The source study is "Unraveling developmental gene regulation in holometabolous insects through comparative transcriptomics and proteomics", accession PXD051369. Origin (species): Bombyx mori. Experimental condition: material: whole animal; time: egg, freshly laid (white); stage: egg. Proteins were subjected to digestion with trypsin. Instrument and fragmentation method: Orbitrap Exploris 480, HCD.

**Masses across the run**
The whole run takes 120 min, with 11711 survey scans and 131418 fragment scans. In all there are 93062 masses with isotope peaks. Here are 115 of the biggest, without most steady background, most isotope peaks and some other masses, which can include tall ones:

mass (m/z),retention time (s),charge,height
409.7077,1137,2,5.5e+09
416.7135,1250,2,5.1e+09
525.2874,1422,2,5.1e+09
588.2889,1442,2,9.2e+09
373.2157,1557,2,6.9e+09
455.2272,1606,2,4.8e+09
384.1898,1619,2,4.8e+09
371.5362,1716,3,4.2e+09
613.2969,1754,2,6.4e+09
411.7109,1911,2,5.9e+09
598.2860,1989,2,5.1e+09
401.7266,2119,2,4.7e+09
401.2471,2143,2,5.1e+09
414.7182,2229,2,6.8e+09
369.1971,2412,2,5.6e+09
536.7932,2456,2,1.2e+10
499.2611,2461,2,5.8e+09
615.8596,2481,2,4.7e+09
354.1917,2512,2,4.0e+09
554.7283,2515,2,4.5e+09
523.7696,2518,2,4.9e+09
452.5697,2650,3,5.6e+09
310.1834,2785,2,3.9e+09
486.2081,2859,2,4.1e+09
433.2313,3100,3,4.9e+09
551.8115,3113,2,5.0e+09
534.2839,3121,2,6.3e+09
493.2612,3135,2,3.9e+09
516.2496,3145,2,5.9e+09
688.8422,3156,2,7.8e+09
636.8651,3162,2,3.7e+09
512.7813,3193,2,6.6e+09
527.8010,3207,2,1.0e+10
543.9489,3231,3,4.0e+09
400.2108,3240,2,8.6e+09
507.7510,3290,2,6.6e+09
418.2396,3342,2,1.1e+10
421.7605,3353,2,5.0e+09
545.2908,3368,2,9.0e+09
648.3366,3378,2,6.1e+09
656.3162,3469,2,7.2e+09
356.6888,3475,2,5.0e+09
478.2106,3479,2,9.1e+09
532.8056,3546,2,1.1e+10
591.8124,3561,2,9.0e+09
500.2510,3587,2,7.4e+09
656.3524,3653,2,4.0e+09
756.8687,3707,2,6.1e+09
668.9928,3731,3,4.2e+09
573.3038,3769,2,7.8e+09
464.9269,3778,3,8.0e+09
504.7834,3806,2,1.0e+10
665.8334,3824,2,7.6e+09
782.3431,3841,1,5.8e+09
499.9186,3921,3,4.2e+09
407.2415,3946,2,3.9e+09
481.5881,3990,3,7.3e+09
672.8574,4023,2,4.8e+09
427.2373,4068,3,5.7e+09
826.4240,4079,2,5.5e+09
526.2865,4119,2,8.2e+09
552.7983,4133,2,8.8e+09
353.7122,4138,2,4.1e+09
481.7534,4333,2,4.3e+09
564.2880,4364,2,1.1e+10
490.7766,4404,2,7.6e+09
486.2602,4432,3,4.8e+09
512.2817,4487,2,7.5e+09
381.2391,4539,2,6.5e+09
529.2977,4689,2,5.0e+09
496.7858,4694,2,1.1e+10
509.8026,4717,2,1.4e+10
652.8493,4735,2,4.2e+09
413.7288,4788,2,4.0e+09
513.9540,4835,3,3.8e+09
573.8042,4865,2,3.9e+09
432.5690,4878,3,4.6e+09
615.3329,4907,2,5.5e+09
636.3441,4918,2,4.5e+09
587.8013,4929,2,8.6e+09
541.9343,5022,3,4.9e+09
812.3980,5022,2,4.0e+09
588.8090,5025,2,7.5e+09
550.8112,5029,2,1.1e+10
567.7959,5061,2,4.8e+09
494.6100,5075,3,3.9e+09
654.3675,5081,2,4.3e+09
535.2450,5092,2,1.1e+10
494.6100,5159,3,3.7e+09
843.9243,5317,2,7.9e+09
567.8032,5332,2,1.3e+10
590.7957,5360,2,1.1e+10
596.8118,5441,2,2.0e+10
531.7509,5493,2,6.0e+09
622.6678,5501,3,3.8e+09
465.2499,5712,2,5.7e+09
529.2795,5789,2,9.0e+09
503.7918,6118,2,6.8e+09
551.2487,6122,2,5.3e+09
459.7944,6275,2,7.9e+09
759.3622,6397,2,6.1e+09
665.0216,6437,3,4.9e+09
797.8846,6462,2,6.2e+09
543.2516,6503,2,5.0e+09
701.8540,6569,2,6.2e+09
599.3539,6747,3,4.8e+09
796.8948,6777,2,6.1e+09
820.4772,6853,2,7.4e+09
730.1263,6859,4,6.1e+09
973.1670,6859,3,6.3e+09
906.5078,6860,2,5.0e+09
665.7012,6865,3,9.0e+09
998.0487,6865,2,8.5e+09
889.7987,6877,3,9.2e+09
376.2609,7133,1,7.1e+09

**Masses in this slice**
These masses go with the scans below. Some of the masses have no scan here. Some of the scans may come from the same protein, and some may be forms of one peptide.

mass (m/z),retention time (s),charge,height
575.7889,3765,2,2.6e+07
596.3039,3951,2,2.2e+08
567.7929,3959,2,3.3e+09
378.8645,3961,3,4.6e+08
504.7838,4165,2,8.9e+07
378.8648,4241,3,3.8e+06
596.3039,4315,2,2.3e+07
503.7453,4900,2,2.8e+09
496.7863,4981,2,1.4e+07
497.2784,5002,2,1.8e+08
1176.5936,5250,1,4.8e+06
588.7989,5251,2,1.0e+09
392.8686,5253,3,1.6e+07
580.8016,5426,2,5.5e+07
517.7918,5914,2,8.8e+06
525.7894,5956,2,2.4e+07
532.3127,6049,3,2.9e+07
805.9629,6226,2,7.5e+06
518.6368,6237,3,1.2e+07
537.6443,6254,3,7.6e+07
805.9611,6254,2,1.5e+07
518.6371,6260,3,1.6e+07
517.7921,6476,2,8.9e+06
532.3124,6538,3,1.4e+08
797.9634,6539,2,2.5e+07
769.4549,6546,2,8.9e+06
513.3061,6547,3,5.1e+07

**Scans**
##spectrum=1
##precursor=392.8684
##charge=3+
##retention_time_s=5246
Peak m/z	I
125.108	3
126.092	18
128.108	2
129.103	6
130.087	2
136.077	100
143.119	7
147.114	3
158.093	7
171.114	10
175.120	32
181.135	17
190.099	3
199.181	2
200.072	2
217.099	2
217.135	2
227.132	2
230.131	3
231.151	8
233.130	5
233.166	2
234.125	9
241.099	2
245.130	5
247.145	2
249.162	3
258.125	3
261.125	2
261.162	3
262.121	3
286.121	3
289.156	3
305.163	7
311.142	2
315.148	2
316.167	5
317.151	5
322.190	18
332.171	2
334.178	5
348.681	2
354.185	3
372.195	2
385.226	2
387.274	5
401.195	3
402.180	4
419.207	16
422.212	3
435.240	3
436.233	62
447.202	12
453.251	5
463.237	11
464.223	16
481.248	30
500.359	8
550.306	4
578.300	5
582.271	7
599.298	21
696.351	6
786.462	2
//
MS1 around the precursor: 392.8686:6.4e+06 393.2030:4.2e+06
Interpreted peaks: 175.120 -> y1; 322.190 -> y2; 436.233 -> y3; 599.298 -> y4; 696.351 -> y5; 348.681 -> y5^2; 422.212 -> y6^2; 171.114 -> b1; 334.178 -> b2; 481.248 -> b3; 578.300 -> b4; 158.093 -> y1-NH3; 305.163 -> y2-NH3; 419.207 -> y3-NH3; 582.271 -> y4-NH3; 316.167 -> b2-H2O; 317.151 -> b2-NH3; 463.237 -> b3-H2O; 464.223 -> b3-NH3; 143.119 -> a1; 453.251 -> a3; 550.306 -> a4; 217.135 -> FP-CO internal; 233.130 -> PY-CO internal; 234.125 -> NF-CO internal; 245.130 -> FP internal; 261.125 -> PY internal; 262.121 -> NF internal; 311.142 -> YF internal; 136.077 -> immonium Y
Peptide: [Acetyl]-KYFPYNFR
Confidence: 90%

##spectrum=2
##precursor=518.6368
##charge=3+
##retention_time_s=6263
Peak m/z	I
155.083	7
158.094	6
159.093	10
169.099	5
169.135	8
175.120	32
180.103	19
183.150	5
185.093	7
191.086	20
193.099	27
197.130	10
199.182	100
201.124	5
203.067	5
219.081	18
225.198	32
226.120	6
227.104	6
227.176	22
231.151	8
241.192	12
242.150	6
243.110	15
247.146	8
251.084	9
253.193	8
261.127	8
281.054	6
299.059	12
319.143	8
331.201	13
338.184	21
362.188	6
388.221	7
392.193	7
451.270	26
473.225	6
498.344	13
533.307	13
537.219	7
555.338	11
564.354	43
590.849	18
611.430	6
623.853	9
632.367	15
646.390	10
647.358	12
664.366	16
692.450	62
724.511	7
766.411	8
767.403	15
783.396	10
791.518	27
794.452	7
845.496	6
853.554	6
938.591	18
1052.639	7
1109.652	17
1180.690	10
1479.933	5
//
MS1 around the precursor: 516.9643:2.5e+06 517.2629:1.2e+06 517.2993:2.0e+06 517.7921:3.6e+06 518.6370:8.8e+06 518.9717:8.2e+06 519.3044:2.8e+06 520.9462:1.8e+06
Interpreted peaks: 175.120 -> y1; 338.184 -> y2; 451.270 -> y3; 564.354 -> y4; 692.450 -> y5; 791.518 -> y6; 938.591 -> y7; 1052.639 -> y8; 1109.652 -> y9; 1180.690 -> y10; 590.849 -> y10^2; 664.366 -> y11^2; 227.176 -> b2; 158.094 -> y1-NH3; 632.367 -> y11-CH4SO^2; 199.182 -> a2; 191.086 -> M[Oxidation]A-CO internal; 219.081 -> M[Oxidation]A internal; 243.110 -> AGN internal; 247.146 -> FV internal; 261.127 -> IM[Oxidation] internal; 319.143 -> GNF internal
Peptide: LIM[Oxidation]AGNFVKLIYR
Confidence: 99%
Another precursor seems to contribute: SPELIPLLR (2+), giving 185.093 -> b2; 498.344 -> y4; 611.430 -> y5; 724.511 -> y6; 853.554 -> y7

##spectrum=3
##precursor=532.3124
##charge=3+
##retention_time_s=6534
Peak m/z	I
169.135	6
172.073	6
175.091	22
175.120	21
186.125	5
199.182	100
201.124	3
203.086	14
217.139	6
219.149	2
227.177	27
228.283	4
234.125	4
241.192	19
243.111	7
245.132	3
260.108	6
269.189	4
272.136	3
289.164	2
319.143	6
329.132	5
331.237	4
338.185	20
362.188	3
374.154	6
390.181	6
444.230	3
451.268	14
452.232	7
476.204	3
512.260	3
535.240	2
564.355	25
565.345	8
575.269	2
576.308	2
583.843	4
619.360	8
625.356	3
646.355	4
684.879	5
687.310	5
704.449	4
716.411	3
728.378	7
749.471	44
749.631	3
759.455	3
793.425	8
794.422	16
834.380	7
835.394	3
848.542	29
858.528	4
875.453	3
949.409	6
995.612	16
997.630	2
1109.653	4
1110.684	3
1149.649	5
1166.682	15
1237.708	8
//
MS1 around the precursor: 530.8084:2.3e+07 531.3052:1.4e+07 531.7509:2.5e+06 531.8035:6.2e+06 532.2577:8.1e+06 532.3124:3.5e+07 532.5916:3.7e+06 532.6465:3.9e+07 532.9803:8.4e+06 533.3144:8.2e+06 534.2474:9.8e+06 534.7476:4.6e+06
Compared with scan 2, the neutral mass is about 41.03 Da heavier. Recurring here: that scan's b2, y1, y2, y3 and y4. Shifted by that mass, divided by the ion's charge: scan 2's y11^2 to 684.879.
Interpreted peaks: 175.120 -> y1; 338.185 -> y2; 451.268 -> y3; 564.355 -> y4; 749.471 -> y5; 848.542 -> y6; 995.612 -> y7; 1109.653 -> y8; 1166.682 -> y9; 583.843 -> y9^2; 1237.708 -> y10; 619.360 -> y10^2; 684.879 -> y11^2; 227.177 -> b2; 1149.649 -> y9-NH3; 199.182 -> a2; 172.073 -> GN internal; 175.091 -> MA-CO internal; 203.086 -> MA internal; 217.139 -> IM-CO internal; 243.111 -> AGN internal; 245.132 -> IM internal; 260.108 -> MAG internal; 319.143 -> GNF internal; 374.154 -> MAGN internal; 390.181 -> AGNF internal
Peptide: LIMAGNFVK[Carbamidomethyl]LIYR
Confidence: 90%

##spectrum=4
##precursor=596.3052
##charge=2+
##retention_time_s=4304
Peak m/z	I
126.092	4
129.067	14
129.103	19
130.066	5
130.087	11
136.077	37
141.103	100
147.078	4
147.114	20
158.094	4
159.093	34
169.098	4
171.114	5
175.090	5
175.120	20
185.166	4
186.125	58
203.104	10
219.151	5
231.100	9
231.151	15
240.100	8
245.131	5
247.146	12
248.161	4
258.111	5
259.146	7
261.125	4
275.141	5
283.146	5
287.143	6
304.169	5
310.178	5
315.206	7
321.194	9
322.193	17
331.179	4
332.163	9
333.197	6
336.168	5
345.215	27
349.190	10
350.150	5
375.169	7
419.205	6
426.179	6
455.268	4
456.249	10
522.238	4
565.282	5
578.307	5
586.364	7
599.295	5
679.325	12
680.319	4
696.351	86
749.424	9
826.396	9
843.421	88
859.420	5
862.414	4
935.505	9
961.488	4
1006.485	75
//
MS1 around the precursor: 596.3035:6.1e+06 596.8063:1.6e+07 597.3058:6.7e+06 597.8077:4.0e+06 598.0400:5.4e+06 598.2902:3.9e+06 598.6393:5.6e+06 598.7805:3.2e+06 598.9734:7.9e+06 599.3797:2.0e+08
Against scan 1, this peptide measures about 15.01 Da heavier. Shared peaks include that scan's y1, y2, y4 and y5. Shifted by that mass: scan 1's b2 to 349.190.
Interpreted peaks: 175.120 -> y1; 322.193 -> y2; 599.295 -> y4; 696.351 -> y5; 843.421 -> y6; 1006.485 -> y7; 349.190 -> b2; 158.094 -> y1-NH3; 419.205 -> y3-NH3; 679.325 -> y5-NH3; 826.396 -> y6-NH3; 331.179 -> b2-H2O; 332.163 -> b2-NH3; 321.194 -> a2; 245.131 -> FP internal; 261.125 -> PY internal; 375.169 -> PYN internal; 522.238 -> FPYN internal; 136.077 -> immonium Y
Peptide: K[Carbamidomethyl]YFPYNFR
Confidence: 60%
Other candidates: [Carbamidomethyl]-KYFPYNFR, 30%
The peaks do not settle the modification site.

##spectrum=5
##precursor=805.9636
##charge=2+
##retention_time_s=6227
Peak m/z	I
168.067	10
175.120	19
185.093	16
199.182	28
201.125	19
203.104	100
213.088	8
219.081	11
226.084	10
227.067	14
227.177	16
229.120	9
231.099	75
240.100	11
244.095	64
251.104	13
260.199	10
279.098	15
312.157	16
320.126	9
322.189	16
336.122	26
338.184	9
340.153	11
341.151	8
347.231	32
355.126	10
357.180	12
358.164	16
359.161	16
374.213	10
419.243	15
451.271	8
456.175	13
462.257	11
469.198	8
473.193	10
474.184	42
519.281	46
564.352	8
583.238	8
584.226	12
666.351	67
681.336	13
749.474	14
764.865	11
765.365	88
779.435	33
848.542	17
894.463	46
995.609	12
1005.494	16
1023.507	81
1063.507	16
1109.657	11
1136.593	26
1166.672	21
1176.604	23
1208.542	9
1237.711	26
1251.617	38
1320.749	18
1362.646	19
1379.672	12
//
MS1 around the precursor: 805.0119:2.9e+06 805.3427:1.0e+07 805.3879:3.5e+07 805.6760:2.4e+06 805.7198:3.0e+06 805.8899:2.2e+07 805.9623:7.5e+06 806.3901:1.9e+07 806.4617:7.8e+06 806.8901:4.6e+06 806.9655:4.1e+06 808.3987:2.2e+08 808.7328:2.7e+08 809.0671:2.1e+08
Interpreted peaks: 175.120 -> y1; 338.184 -> y2; 451.271 -> y3; 564.352 -> y4; 749.474 -> y5; 848.542 -> y6; 995.609 -> y7; 1109.657 -> y8; 1166.672 -> y9; 1237.711 -> y10; 227.177 -> b2; 374.213 -> b3; 1320.749 -> y11-CH4SO; 199.182 -> a2
Peptide: LIM[Oxidation]AGNFVK[Carbamidomethyl]LIYR
Confidence: 40%

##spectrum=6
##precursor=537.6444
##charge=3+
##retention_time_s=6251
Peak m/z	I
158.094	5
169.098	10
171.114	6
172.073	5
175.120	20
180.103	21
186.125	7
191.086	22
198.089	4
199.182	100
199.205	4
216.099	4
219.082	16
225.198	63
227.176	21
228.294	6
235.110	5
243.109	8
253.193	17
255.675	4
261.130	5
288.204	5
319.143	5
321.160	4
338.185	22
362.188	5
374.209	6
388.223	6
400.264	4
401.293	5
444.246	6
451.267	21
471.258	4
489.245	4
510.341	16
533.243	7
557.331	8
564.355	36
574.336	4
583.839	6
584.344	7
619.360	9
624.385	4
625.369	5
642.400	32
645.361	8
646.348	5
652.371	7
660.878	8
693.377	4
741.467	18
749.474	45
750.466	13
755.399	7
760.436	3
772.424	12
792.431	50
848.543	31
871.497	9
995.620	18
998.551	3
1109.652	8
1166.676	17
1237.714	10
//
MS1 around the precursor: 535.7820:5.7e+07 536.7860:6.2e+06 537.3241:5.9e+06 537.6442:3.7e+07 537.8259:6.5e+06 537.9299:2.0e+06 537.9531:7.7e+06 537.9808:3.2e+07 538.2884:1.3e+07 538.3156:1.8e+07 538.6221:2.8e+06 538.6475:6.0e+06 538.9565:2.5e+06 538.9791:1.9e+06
Compared with scan 2, the neutral mass is about 57.02 Da heavier. The peaks in common include that scan's b2, y1, y2, y3 and y4. Shifted by that mass: scan 2's y5 to 749.474, y6 to 848.543, y7 to 995.620, y8 to 1109.652, y9 to 1166.676.
Interpreted peaks: 175.120 -> y1; 338.185 -> y2; 451.267 -> y3; 564.355 -> y4; 749.474 -> y5; 848.543 -> y6; 995.620 -> y7; 1109.652 -> y8; 1166.676 -> y9; 583.839 -> y9^2; 1237.714 -> y10; 619.360 -> y10^2; 227.176 -> b2; 374.209 -> b3; 158.094 -> y1-NH3; 321.160 -> y2-NH3; 199.182 -> a2; 172.073 -> GN internal; 191.086 -> M[Oxidation]A-CO internal; 219.082 -> M[Oxidation]A internal; 243.109 -> AGN internal; 261.130 -> IM[Oxidation] internal; 319.143 -> GNF internal; 584.344 -> y9^2 isotope
Peptide: LIM[Oxidation]AGNFVK[Carbamidomethyl]LIYR
Confidence: 90%

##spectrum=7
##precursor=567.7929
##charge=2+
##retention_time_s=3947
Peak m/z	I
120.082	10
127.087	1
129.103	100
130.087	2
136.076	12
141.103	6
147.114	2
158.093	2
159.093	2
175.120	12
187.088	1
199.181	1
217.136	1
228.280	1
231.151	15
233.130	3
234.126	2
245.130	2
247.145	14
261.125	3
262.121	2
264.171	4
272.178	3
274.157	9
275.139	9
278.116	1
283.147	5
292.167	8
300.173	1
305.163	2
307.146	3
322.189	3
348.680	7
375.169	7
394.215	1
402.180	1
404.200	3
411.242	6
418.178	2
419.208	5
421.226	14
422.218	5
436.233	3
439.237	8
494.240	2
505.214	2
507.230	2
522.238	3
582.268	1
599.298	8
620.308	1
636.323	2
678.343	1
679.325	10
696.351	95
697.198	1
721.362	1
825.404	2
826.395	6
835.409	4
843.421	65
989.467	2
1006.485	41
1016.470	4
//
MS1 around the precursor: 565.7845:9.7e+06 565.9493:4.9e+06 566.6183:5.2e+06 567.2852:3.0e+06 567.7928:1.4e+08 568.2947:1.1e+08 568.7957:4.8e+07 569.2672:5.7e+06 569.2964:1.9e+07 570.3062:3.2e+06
Against scan 1, this peptide measures about 42.01 Da lighter. The peaks in common include that scan's y1, y2, y3, y4, y5, y5^2 and y6^2. Shifted by that mass: that scan's b2 to 292.167, b3 to 439.237.
Interpreted peaks: 175.120 -> y1; 322.189 -> y2; 436.233 -> y3; 599.298 -> y4; 696.351 -> y5; 348.680 -> y5^2; 843.421 -> y6; 422.218 -> y6^2; 1006.485 -> y7; 292.167 -> b2; 439.237 -> b3; 158.093 -> y1-NH3; 305.163 -> y2-NH3; 419.208 -> y3-NH3; 582.268 -> y4-NH3; 679.325 -> y5-NH3; 826.395 -> y6-NH3; 989.467 -> y7-NH3; 274.157 -> b2-H2O; 275.139 -> b2-NH3; 421.226 -> b3-H2O; 264.171 -> a2; 411.242 -> a3; 217.136 -> FP-CO internal; 233.130 -> PY-CO internal; 234.126 -> NF-CO internal; 245.130 -> FP internal; 261.125 -> PY internal; 262.121 -> NF internal; 278.116 -> YN internal; 375.169 -> PYN internal; 522.238 -> FPYN internal; 120.082 -> immonium F; 136.076 -> immonium Y
Peptide: KYFPYNFR
Confidence: 99%
Another precursor seems to contribute: LWNTLAEC[Carbamidomethyl]K (2+), giving 147.114 -> y1; 300.173 -> b2; 307.146 -> y2; 507.230 -> y4; 620.308 -> y5; 721.362 -> y6; 835.409 -> y7

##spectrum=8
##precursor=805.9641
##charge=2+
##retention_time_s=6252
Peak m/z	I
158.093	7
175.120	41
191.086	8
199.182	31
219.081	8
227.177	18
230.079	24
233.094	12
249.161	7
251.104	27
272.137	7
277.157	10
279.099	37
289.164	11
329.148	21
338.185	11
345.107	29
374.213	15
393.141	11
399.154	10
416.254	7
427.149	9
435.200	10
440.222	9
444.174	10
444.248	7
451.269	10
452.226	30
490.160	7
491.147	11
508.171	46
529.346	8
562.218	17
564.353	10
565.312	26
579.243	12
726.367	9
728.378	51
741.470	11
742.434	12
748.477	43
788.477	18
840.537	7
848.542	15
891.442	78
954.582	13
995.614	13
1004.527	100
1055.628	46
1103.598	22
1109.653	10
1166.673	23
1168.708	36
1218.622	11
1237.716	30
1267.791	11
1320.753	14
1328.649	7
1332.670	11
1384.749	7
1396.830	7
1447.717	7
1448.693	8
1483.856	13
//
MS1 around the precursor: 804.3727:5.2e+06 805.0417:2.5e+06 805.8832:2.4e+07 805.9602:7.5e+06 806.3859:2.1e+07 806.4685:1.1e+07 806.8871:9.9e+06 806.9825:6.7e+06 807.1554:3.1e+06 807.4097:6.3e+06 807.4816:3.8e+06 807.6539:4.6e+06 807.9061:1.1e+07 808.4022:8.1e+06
The same neutral mass as scan 6, in a different charge state and at about the same time. Recurring here: scan 6's y2, y3, y4, y6, y7, y8, y9 and y10.
Interpreted peaks: 175.120 -> y1; 338.185 -> y2; 451.269 -> y3; 564.353 -> y4; 848.542 -> y6; 995.614 -> y7; 1109.653 -> y8; 1166.673 -> y9; 1237.716 -> y10; 1384.749 -> y11; 227.177 -> b2; 374.213 -> b3; 158.093 -> y1-NH3; 1320.753 -> y11-CH4SO; 199.182 -> a2
Peptide: LIM[Oxidation]AGNFVK[Carbamidomethyl]LIYR
Confidence: 75%

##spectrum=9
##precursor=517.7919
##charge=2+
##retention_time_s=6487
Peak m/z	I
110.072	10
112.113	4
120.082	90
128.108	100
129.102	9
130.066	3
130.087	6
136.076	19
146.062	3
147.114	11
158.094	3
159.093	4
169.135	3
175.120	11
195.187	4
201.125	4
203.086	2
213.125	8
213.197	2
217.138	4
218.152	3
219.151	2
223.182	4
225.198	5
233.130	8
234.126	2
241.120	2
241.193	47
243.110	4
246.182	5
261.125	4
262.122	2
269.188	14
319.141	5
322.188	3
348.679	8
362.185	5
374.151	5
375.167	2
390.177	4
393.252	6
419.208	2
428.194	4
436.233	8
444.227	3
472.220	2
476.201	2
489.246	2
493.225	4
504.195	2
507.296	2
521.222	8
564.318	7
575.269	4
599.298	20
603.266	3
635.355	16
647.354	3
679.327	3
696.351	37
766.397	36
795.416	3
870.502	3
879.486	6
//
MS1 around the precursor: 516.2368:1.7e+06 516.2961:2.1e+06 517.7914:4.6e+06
Interpreted peaks: 147.114 -> y1; 246.182 -> y2; 393.252 -> y3; 507.296 -> y4; 564.318 -> y5; 635.355 -> y6; 766.397 -> y7; 879.486 -> y8; 269.188 -> b2; 129.102 -> y1-H2O; 130.087 -> y1-NH3; 128.108 -> a1; 241.193 -> a2; 203.086 -> MA internal; 234.126 -> NF-CO internal; 243.110 -> AGN internal; 262.122 -> NF internal; 319.141 -> GNF internal; 374.151 -> MAGN internal; 390.177 -> AGNF internal; 120.082 -> immonium F
Peptide: [Acetyl]-LIMAGNFVK
Confidence: 85%

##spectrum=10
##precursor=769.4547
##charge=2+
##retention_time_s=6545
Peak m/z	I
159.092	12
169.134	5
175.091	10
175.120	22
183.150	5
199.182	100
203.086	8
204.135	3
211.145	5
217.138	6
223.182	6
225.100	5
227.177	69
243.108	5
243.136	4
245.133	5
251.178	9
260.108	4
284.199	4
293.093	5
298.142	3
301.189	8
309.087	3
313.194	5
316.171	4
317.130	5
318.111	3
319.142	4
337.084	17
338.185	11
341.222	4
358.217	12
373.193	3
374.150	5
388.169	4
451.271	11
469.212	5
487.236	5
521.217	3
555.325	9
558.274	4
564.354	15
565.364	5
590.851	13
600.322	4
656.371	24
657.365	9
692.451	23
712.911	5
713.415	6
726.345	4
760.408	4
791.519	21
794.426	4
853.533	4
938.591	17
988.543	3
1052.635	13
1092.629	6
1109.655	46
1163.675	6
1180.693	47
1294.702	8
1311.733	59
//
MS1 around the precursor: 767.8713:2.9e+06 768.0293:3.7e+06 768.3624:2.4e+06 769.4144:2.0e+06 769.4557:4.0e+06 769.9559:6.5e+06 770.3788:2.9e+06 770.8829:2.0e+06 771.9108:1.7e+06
Against scan 3, the neutral mass is about 57.02 Da lighter. Shared peaks include scan 3's b2, y1, y2, y3 and y4. Shifted by that mass: scan 3's y5 to 692.451, y6 to 791.519, y7 to 938.591, y8 to 1052.635, y9 to 1109.655.
Interpreted peaks: 175.120 -> y1; 338.185 -> y2; 451.271 -> y3; 564.354 -> y4; 692.451 -> y5; 791.519 -> y6; 938.591 -> y7; 1052.635 -> y8; 1109.655 -> y9; 1180.693 -> y10; 590.851 -> y10^2; 1311.733 -> y11; 656.371 -> y11^2; 712.911 -> y12^2; 227.177 -> b2; 358.217 -> b3; 600.322 -> b6; 1092.629 -> y9-NH3; 1163.675 -> y10-NH3; 1294.702 -> y11-NH3; 199.182 -> a2; 175.091 -> MA-CO internal; 203.086 -> MA internal; 217.138 -> IM-CO internal; 245.133 -> IM internal; 260.108 -> MAG internal; 316.171 -> IMA internal; 319.142 -> GNF internal; 373.193 -> IMAG internal; 374.150 -> MAGN internal; 713.415 -> y12^2 isotope
Peptide: LIMAGNFVKLIYR
Confidence: 99%

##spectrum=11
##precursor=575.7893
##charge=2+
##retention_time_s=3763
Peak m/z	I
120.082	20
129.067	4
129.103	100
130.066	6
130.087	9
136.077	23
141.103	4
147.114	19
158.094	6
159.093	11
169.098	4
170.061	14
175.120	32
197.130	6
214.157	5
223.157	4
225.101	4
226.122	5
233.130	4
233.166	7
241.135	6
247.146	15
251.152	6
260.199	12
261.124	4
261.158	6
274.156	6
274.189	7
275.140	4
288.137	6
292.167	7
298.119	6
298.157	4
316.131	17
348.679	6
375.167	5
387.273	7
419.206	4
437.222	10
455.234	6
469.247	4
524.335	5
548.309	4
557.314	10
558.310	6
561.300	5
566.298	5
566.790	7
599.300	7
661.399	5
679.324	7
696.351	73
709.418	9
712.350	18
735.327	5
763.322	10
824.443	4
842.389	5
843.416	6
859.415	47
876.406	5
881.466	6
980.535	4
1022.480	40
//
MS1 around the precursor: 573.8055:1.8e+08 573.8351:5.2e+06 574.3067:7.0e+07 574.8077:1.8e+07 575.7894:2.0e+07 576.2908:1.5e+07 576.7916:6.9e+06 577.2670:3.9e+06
Interpreted peaks: -
Peptide: none found

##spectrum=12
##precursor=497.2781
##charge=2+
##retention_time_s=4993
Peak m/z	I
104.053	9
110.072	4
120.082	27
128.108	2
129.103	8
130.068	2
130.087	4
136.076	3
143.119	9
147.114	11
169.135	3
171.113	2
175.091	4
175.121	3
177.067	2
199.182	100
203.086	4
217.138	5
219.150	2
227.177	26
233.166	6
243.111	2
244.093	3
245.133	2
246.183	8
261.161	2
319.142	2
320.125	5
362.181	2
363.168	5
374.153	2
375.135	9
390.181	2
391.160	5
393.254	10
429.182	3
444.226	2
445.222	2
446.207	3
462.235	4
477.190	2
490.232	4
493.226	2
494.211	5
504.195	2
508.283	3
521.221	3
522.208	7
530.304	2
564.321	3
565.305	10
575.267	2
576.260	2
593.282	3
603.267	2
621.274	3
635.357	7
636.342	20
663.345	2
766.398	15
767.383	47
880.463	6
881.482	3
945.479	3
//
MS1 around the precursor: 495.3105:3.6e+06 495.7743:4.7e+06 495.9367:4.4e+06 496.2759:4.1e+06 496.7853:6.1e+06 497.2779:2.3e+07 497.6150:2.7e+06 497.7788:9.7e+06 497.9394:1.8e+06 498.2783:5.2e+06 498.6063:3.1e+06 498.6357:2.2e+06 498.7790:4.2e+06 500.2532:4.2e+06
Relative to scan 9, this peptide measures about 41.03 Da lighter. Shared peaks include that scan's y1, y2 and y3.
Interpreted peaks: 147.114 -> y1; 246.183 -> y2; 393.254 -> y3; 508.283 -> y4; 565.305 -> y5; 636.342 -> y6; 767.383 -> y7; 880.463 -> y8; 227.177 -> b2; 129.103 -> y1-H2O; 130.087 -> y1-NH3; 199.182 -> a2; 175.091 -> MA-CO internal; 203.086 -> MA internal; 217.138 -> IM-CO internal; 244.093 -> AGN[Deamidated] internal; 245.133 -> IM internal; 320.125 -> GN[Deamidated]F internal; 375.135 -> MAGN[Deamidated] internal; 104.053 -> immonium M; 120.082 -> immonium F
Peptide: LIMAGN[Deamidated]FVK
Confidence: 99%

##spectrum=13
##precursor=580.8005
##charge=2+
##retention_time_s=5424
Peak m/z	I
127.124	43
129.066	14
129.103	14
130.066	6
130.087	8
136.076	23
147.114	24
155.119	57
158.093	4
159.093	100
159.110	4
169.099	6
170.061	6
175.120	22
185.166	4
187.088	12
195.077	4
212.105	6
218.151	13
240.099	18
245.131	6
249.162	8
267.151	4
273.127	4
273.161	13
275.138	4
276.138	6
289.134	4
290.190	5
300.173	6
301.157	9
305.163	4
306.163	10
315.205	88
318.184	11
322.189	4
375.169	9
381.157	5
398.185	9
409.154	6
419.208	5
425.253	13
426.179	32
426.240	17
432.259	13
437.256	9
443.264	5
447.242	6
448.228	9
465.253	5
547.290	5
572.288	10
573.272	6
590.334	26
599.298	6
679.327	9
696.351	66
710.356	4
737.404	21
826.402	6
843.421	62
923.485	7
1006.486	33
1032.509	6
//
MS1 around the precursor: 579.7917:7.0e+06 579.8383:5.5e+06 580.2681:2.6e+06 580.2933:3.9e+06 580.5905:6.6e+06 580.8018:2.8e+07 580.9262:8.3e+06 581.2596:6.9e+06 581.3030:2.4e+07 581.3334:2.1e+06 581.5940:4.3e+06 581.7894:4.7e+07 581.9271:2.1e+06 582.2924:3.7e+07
Relative to scan 7, the neutral mass is about 26.02 Da heavier. Shared peaks include that scan's y1, y2, y4, y5, y6 and y7. Moved by the same mass: scan 7's b2 to 318.184, b3 to 465.253.
Interpreted peaks: 175.120 -> y1; 322.189 -> y2; 599.298 -> y4; 696.351 -> y5; 843.421 -> y6; 1006.486 -> y7; 155.119 -> b1; 318.184 -> b2; 465.253 -> b3; 158.093 -> y1-NH3; 305.163 -> y2-NH3; 419.208 -> y3-NH3; 679.327 -> y5-NH3; 300.173 -> b2-H2O; 301.157 -> b2-NH3; 447.242 -> b3-H2O; 448.228 -> b3-NH3; 127.124 -> a1; 290.190 -> a2; 437.256 -> a3; 572.288 -> prec-NH3^2; 245.131 -> FP internal; 375.169 -> PYN internal; 136.076 -> immonium Y
Peptide: [Delta:H(2)C(2)]-KYFPYNFR
Confidence: 90%

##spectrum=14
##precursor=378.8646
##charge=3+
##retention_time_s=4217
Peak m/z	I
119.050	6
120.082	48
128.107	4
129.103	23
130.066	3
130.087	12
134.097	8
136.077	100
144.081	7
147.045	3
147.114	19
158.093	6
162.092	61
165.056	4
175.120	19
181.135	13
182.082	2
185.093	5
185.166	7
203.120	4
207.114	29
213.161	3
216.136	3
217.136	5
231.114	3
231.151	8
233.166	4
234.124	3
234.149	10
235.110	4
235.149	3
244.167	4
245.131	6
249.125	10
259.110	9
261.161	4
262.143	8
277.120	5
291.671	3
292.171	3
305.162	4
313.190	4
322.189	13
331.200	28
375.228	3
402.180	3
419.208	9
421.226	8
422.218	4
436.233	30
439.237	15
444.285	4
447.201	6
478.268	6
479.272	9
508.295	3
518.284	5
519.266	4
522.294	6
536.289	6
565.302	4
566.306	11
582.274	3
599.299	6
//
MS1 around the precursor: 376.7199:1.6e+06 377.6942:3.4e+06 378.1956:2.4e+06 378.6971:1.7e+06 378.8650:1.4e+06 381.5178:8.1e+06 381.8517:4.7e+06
The same neutral mass as scan 7, in a different charge state, but 4 min later. The peaks in common include that scan's b2, b3, y1, y2, y3, y4 and y6^2.
Interpreted peaks: 175.120 -> y1; 322.189 -> y2; 436.233 -> y3; 599.299 -> y4; 422.218 -> y6^2; 292.171 -> b2; 439.237 -> b3; 536.289 -> b4; 158.093 -> y1-NH3; 305.162 -> y2-NH3; 419.208 -> y3-NH3; 582.274 -> y4-NH3; 421.226 -> b3-H2O; 518.284 -> b4-H2O; 519.266 -> b4-NH3; 508.295 -> a4; 217.136 -> FP-CO internal; 245.131 -> FP internal; 120.082 -> immonium F; 136.077 -> immonium Y
Peptide: KYFPYNFR
Confidence: 99%

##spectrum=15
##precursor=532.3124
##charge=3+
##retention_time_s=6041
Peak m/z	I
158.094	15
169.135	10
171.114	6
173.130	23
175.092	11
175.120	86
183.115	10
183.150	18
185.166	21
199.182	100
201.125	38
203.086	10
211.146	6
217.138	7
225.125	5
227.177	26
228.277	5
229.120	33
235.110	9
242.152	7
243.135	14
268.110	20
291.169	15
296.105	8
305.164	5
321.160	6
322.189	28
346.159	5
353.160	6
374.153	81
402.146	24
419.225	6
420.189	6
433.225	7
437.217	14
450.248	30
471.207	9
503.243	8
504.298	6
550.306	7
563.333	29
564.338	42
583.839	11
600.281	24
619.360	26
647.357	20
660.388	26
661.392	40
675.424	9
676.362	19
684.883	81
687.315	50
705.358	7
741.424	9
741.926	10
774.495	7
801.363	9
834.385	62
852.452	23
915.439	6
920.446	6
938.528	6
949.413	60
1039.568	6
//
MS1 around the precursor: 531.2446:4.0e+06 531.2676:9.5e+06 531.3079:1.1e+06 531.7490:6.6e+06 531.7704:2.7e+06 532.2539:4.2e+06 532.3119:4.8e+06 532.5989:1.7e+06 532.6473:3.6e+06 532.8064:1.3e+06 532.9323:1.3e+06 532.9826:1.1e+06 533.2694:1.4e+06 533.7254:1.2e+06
Interpreted peaks: -
Peptide: no reliable match

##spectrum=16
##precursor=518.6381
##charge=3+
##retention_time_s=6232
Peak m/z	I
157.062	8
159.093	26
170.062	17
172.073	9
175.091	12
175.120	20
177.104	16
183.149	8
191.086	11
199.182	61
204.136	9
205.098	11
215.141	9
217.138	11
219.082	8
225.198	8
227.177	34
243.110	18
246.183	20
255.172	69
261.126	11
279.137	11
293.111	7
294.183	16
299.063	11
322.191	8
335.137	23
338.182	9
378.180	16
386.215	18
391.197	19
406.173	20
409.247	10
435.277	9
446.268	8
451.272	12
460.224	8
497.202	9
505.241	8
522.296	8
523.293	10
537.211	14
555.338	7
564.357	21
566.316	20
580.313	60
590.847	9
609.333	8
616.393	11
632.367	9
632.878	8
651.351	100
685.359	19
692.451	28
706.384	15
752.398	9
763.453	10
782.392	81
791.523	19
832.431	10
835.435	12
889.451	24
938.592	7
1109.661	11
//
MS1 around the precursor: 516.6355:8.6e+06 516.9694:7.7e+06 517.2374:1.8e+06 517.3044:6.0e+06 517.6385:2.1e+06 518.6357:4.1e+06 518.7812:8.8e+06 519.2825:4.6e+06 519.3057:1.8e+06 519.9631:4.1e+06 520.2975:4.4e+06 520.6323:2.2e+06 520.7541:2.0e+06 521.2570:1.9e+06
The same precursor as scan 2. The peaks in common include scan 2's y2, y3, y4, y5, y6, y7, y9 and y10^2.
Interpreted peaks: 175.120 -> y1; 338.182 -> y2; 451.272 -> y3; 564.357 -> y4; 692.451 -> y5; 791.523 -> y6; 938.592 -> y7; 1109.661 -> y9; 555.338 -> y9^2; 590.847 -> y10^2; 227.177 -> b2; 199.182 -> a2; 243.110 -> AGN internal
Peptide: LIM[Oxidation]AGNFVKLIYR
Confidence: 99%
Another precursor seems to contribute: FGFYEVFK (2+), giving 205.098 -> b2; 294.183 -> y2; 522.296 -> y4; 685.359 -> y5; 832.431 -> y6; 889.451 -> y7

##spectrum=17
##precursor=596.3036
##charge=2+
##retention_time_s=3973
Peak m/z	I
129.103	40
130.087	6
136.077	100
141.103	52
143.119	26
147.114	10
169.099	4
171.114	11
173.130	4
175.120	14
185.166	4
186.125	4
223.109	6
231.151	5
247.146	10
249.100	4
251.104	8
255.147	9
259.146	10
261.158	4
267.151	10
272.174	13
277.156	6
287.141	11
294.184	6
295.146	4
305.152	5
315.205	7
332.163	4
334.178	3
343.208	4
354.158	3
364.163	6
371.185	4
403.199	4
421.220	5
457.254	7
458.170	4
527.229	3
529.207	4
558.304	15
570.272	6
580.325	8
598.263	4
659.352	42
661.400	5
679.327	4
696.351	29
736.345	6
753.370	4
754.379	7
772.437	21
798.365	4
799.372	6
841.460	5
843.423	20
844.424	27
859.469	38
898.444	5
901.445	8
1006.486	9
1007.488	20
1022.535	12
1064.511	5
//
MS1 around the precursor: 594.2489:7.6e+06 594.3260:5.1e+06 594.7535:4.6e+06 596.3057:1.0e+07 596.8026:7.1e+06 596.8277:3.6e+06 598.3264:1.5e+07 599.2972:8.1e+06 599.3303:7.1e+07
Relative to scan 7, the neutral mass is about 57.02 Da heavier. The peaks in common include scan 7's y1, y5, y6 and y7.
Interpreted peaks: 175.120 -> y1; 696.351 -> y5; 843.423 -> y6; 1006.486 -> y7; 679.327 -> y5-NH3; 332.163 -> b2-NH3; 136.077 -> immonium Y
Peptide: K[Carbamidomethyl]YFPYNFR
Confidence: 60%

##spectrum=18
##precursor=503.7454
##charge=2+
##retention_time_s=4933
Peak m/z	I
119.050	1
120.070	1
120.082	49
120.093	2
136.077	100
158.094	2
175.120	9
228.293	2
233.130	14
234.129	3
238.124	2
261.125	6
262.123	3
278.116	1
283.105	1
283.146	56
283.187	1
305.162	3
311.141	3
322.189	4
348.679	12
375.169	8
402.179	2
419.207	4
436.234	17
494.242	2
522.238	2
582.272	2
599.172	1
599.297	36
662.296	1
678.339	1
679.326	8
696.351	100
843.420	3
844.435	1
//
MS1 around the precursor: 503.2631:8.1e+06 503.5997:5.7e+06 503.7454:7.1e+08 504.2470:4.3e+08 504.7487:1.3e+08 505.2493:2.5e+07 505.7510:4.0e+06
Against scan 7, the neutral mass is about 128.10 Da lighter. Recurring here: that scan's y1, y2, y3, y4, y5, y5^2 and y6. Moved by the same mass: scan 7's b3 to 311.141 (b2 here).
Interpreted peaks: 175.120 -> y1; 322.189 -> y2; 436.234 -> y3; 599.297 -> y4; 696.351 -> y5; 348.679 -> y5^2; 843.420 -> y6; 311.141 -> b2; 158.094 -> y1-NH3; 305.162 -> y2-NH3; 419.207 -> y3-NH3; 582.272 -> y4-NH3; 679.326 -> y5-NH3; 283.146 -> a2; 233.130 -> PY-CO internal; 261.125 -> PY internal; 262.123 -> NF internal; 278.116 -> YN internal; 375.169 -> PYN internal; 522.238 -> FPYN internal; 120.082 -> immonium F; 136.077 -> immonium Y
Peptide: YFPYNFR
Confidence: 99%

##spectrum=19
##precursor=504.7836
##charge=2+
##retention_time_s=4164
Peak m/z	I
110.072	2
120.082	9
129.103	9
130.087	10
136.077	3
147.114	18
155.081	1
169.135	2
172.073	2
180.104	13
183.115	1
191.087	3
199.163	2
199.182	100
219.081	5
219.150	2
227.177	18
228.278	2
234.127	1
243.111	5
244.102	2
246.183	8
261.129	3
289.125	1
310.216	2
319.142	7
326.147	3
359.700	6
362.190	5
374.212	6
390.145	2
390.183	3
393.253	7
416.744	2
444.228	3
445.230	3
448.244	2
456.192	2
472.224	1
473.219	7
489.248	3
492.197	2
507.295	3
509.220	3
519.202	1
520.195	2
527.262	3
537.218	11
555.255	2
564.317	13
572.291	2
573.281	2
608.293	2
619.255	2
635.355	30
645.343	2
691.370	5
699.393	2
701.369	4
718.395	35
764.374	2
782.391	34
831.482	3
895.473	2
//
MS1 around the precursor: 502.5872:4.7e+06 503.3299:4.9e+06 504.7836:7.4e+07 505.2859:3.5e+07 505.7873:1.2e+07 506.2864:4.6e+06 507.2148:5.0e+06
Relative to scan 2, this peptide measures about 545.34 Da lighter. Shared peaks include scan 2's b2. Shifted by that mass: scan 2's y5 to 147.114 (y1 here), y6 to 246.183 (y2 here), y7 to 393.253 (y3 here), y8 to 507.295 (y4 here), y9 to 564.317 (y5 here).
Interpreted peaks: 147.114 -> y1; 246.183 -> y2; 393.253 -> y3; 507.295 -> y4; 564.317 -> y5; 635.355 -> y6; 782.391 -> y7; 895.473 -> y8; 448.244 -> y8^2; 227.177 -> b2; 374.212 -> b3; 129.103 -> y1-H2O; 130.087 -> y1-NH3; 718.395 -> y7-CH4SO; 831.482 -> y8-CH4SO; 310.216 -> b3-CH4SO; 199.182 -> a2; 172.073 -> GN internal; 191.087 -> M[Oxidation]A-CO internal; 219.081 -> M[Oxidation]A internal; 243.111 -> AGN internal; 261.129 -> IM[Oxidation] internal; 319.142 -> GNF internal; 390.145 -> M[Oxidation]AGN internal; 390.183 -> AGNF internal; 120.082 -> immonium F
Peptide: LIM[Oxidation]AGNFVK
Confidence: 99%

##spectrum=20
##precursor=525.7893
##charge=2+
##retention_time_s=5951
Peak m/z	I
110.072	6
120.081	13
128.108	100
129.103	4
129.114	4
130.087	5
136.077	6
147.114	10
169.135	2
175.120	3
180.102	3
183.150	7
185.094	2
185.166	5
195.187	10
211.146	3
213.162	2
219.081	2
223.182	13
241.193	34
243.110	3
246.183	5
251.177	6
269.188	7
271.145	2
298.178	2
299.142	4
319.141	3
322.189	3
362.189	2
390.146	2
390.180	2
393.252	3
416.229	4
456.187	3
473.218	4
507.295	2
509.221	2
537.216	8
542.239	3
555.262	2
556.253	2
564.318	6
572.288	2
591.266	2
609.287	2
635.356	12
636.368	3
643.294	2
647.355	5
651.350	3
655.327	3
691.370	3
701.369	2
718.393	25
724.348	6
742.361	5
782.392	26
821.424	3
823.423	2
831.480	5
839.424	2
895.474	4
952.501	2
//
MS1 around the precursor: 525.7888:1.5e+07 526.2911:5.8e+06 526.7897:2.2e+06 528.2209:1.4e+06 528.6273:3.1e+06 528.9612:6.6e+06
Relative to scan 9, the neutral mass is about 15.99 Da heavier. Shared peaks include scan 9's b2, y1, y2, y3, y4, y5 and y6. Moved by the same mass: that scan's y7 to 782.392, y8 to 895.474.
Interpreted peaks: 147.114 -> y1; 246.183 -> y2; 393.252 -> y3; 507.295 -> y4; 564.318 -> y5; 635.356 -> y6; 782.392 -> y7; 895.474 -> y8; 269.188 -> b2; 129.103 -> y1-H2O; 130.087 -> y1-NH3; 718.393 -> y7-CH4SO; 831.480 -> y8-CH4SO; 251.177 -> b2-H2O; 128.108 -> a1; 241.193 -> a2; 219.081 -> M[Oxidation]A internal; 243.110 -> AGN internal; 319.141 -> GNF internal; 390.146 -> M[Oxidation]AGN internal; 390.180 -> AGNF internal; 120.081 -> immonium F
Peptide: [Acetyl]-LIM[Oxidation]AGNFVK
Confidence: 85%

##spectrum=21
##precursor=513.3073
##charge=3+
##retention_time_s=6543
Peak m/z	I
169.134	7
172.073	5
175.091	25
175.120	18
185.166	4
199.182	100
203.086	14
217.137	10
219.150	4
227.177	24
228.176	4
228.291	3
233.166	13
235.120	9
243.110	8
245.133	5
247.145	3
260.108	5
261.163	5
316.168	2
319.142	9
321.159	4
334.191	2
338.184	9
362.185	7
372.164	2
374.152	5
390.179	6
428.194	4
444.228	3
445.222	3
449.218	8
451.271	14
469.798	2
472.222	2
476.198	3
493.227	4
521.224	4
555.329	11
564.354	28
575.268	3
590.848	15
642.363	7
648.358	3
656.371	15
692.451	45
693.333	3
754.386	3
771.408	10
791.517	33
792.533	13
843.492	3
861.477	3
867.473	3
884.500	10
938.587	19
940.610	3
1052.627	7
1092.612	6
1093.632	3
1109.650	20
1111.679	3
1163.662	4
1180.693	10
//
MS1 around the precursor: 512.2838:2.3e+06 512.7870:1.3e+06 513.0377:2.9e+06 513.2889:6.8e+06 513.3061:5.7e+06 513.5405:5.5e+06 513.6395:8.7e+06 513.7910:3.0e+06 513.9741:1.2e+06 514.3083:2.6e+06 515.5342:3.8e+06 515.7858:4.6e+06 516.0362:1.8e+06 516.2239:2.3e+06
Same neutral mass as scan 10, at another charge and at about the same time. Recurring here: that scan's y5, y6, y7, y8, y9, y10, y10^2 and y11^2.
Interpreted peaks: 175.120 -> y1; 338.184 -> y2; 451.271 -> y3; 564.354 -> y4; 692.451 -> y5; 791.517 -> y6; 938.587 -> y7; 469.798 -> y7^2; 1052.627 -> y8; 1109.650 -> y9; 555.329 -> y9^2; 1180.693 -> y10; 590.848 -> y10^2; 656.371 -> y11^2; 227.177 -> b2; 321.159 -> y2-NH3; 1163.662 -> y10-NH3; 199.182 -> a2; 172.073 -> GN internal; 175.091 -> MA-CO internal; 203.086 -> MA internal; 217.137 -> IM-CO internal; 219.150 -> FV-CO internal; 243.110 -> AGN internal; 245.133 -> IM internal; 247.145 -> FV internal; 260.108 -> MAG internal; 316.168 -> IMA internal; 319.142 -> GNF internal; 374.152 -> MAGN internal; 390.179 -> AGNF internal
Peptide: LIMAGNFVKLIYR
Confidence: 99%

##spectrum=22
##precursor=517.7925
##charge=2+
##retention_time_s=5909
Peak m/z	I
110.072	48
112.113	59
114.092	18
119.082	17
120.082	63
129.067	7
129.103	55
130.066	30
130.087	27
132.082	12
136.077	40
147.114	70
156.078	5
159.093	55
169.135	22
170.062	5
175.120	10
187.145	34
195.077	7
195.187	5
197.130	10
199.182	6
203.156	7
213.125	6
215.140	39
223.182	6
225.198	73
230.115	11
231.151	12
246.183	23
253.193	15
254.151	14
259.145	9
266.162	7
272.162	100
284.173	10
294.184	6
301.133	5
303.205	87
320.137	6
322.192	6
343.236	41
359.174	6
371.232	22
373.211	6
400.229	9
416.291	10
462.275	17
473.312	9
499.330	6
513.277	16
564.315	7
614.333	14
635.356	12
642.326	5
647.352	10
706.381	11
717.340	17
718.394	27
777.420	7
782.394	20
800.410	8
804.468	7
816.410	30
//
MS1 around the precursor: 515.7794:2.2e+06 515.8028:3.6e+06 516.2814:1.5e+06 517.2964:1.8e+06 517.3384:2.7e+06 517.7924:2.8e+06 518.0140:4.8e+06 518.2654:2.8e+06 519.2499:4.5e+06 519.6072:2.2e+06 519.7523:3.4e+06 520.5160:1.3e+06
Against scan 19, the neutral mass is about 26.02 Da heavier. The peaks in common include scan 19's y1, y2, y5, y6 and y7. Moved by the same mass: that scan's b2 to 253.193, b3 to 400.229.
Interpreted peaks: 147.114 -> y1; 246.183 -> y2; 254.151 -> y4^2; 564.315 -> y5; 635.356 -> y6; 782.394 -> y7; 253.193 -> b2; 400.229 -> b3; 129.103 -> y1-H2O; 130.087 -> y1-NH3; 718.394 -> y7-CH4SO; 112.113 -> a1; 225.198 -> a2; 120.082 -> immonium F
Peptide: [Delta:H(2)C(2)]-LIM[Oxidation]AGNFVK
Confidence: 85%

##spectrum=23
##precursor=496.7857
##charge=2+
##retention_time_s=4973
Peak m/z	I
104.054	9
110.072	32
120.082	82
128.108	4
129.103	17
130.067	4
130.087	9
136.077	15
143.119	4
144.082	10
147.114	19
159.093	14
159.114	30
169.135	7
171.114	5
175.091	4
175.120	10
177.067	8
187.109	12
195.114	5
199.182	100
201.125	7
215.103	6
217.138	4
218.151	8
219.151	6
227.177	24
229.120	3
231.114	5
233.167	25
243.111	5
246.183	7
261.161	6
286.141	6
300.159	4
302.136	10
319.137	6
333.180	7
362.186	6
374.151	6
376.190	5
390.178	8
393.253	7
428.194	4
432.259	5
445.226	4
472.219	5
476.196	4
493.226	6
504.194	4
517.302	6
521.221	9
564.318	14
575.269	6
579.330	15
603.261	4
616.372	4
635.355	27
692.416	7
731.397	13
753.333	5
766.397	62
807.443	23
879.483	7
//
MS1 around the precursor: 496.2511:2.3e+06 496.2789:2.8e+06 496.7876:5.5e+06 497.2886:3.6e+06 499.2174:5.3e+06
Against scan 12, this peptide measures about 0.98 Da lighter. Recurring here: scan 12's b2, y1, y2 and y3. Moved by the same mass: that scan's y5 to 564.318, y6 to 635.355, y7 to 766.397, y8 to 879.483.
Interpreted peaks: 147.114 -> y1; 246.183 -> y2; 393.253 -> y3; 564.318 -> y5; 635.355 -> y6; 766.397 -> y7; 879.483 -> y8; 227.177 -> b2; 129.103 -> y1-H2O; 130.087 -> y1-NH3; 199.182 -> a2; 243.111 -> AGN internal; 374.151 -> MAGN internal; 390.178 -> AGNF internal; 104.054 -> immonium M; 120.082 -> immonium F
Peptide: LIMAGNFVK
Confidence: 99%

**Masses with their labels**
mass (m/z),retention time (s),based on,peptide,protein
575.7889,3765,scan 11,unassigned,-
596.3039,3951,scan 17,K[Carbamidomethyl]YFPYNFR (uncertain),"LP4 (or a close relative), if the peptide is right"
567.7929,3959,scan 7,KYFPYNFR,LP4 (or a close relative)
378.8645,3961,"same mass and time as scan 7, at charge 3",KYFPYNFR,LP4 (or a close relative)
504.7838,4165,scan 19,LIM[Oxidation]AGNFVK,LP4 (or a close relative)
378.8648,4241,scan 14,KYFPYNFR,LP4 (or a close relative)
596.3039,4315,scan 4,K[Carbamidomethyl]YFPYNFR (site uncertain),LP4 (or a close relative)
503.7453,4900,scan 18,YFPYNFR,LP4 (or a close relative)
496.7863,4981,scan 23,LIMAGNFVK,LP4 (or a close relative)
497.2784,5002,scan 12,LIMAGN[Deamidated]FVK,LP4 (or a close relative)
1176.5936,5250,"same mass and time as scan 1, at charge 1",[Acetyl]-KYFPYNFR,LP4 (or a close relative)
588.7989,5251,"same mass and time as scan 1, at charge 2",[Acetyl]-KYFPYNFR,LP4 (or a close relative)
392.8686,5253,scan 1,[Acetyl]-KYFPYNFR,LP4 (or a close relative)
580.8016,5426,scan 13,[Delta:H(2)C(2)]-KYFPYNFR,LP4 (or a close relative)
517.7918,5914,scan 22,[Delta:H(2)C(2)]-LIM[Oxidation]AGNFVK,LP4 (or a close relative)
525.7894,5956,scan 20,[Acetyl]-LIM[Oxidation]AGNFVK,LP4 (or a close relative)
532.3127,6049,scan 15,unassigned,-
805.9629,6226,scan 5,LIM[Oxidation]AGNFVK[Carbamidomethyl]LIYR (only a guess),"LP4 (or a close relative), if the peptide is right"
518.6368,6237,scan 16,LIM[Oxidation]AGNFVKLIYR,LP4 (or a close relative)
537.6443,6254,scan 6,LIM[Oxidation]AGNFVK[Carbamidomethyl]LIYR,LP4 (or a close relative)
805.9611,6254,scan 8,LIM[Oxidation]AGNFVK[Carbamidomethyl]LIYR (uncertain),"LP4 (or a close relative), if the peptide is right"
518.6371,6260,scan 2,LIM[Oxidation]AGNFVKLIYR,LP4 (or a close relative)
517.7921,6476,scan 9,[Acetyl]-LIMAGNFVK,LP4 (or a close relative)
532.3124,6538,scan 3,LIMAGNFVK[Carbamidomethyl]LIYR,LP4 (or a close relative)
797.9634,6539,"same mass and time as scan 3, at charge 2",LIMAGNFVK[Carbamidomethyl]LIYR,LP4 (or a close relative)
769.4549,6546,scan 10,LIMAGNFVKLIYR,LP4 (or a close relative)
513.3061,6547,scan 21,LIMAGNFVKLIYR,LP4 (or a close relative)

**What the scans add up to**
- Scans 1, 2, 3, 4, 6, 7, 9, 10, 12, 13, 14, 16, 18, 19, 20, 21, 22 and 23: 4 peptides of Low molecular mass lipoprotein 4 (LP4, Q00801). These scans cover residues 98-118 of its 263 residues. Each could also come from a close relative. Scans 5, 8 and 17 may belong here too.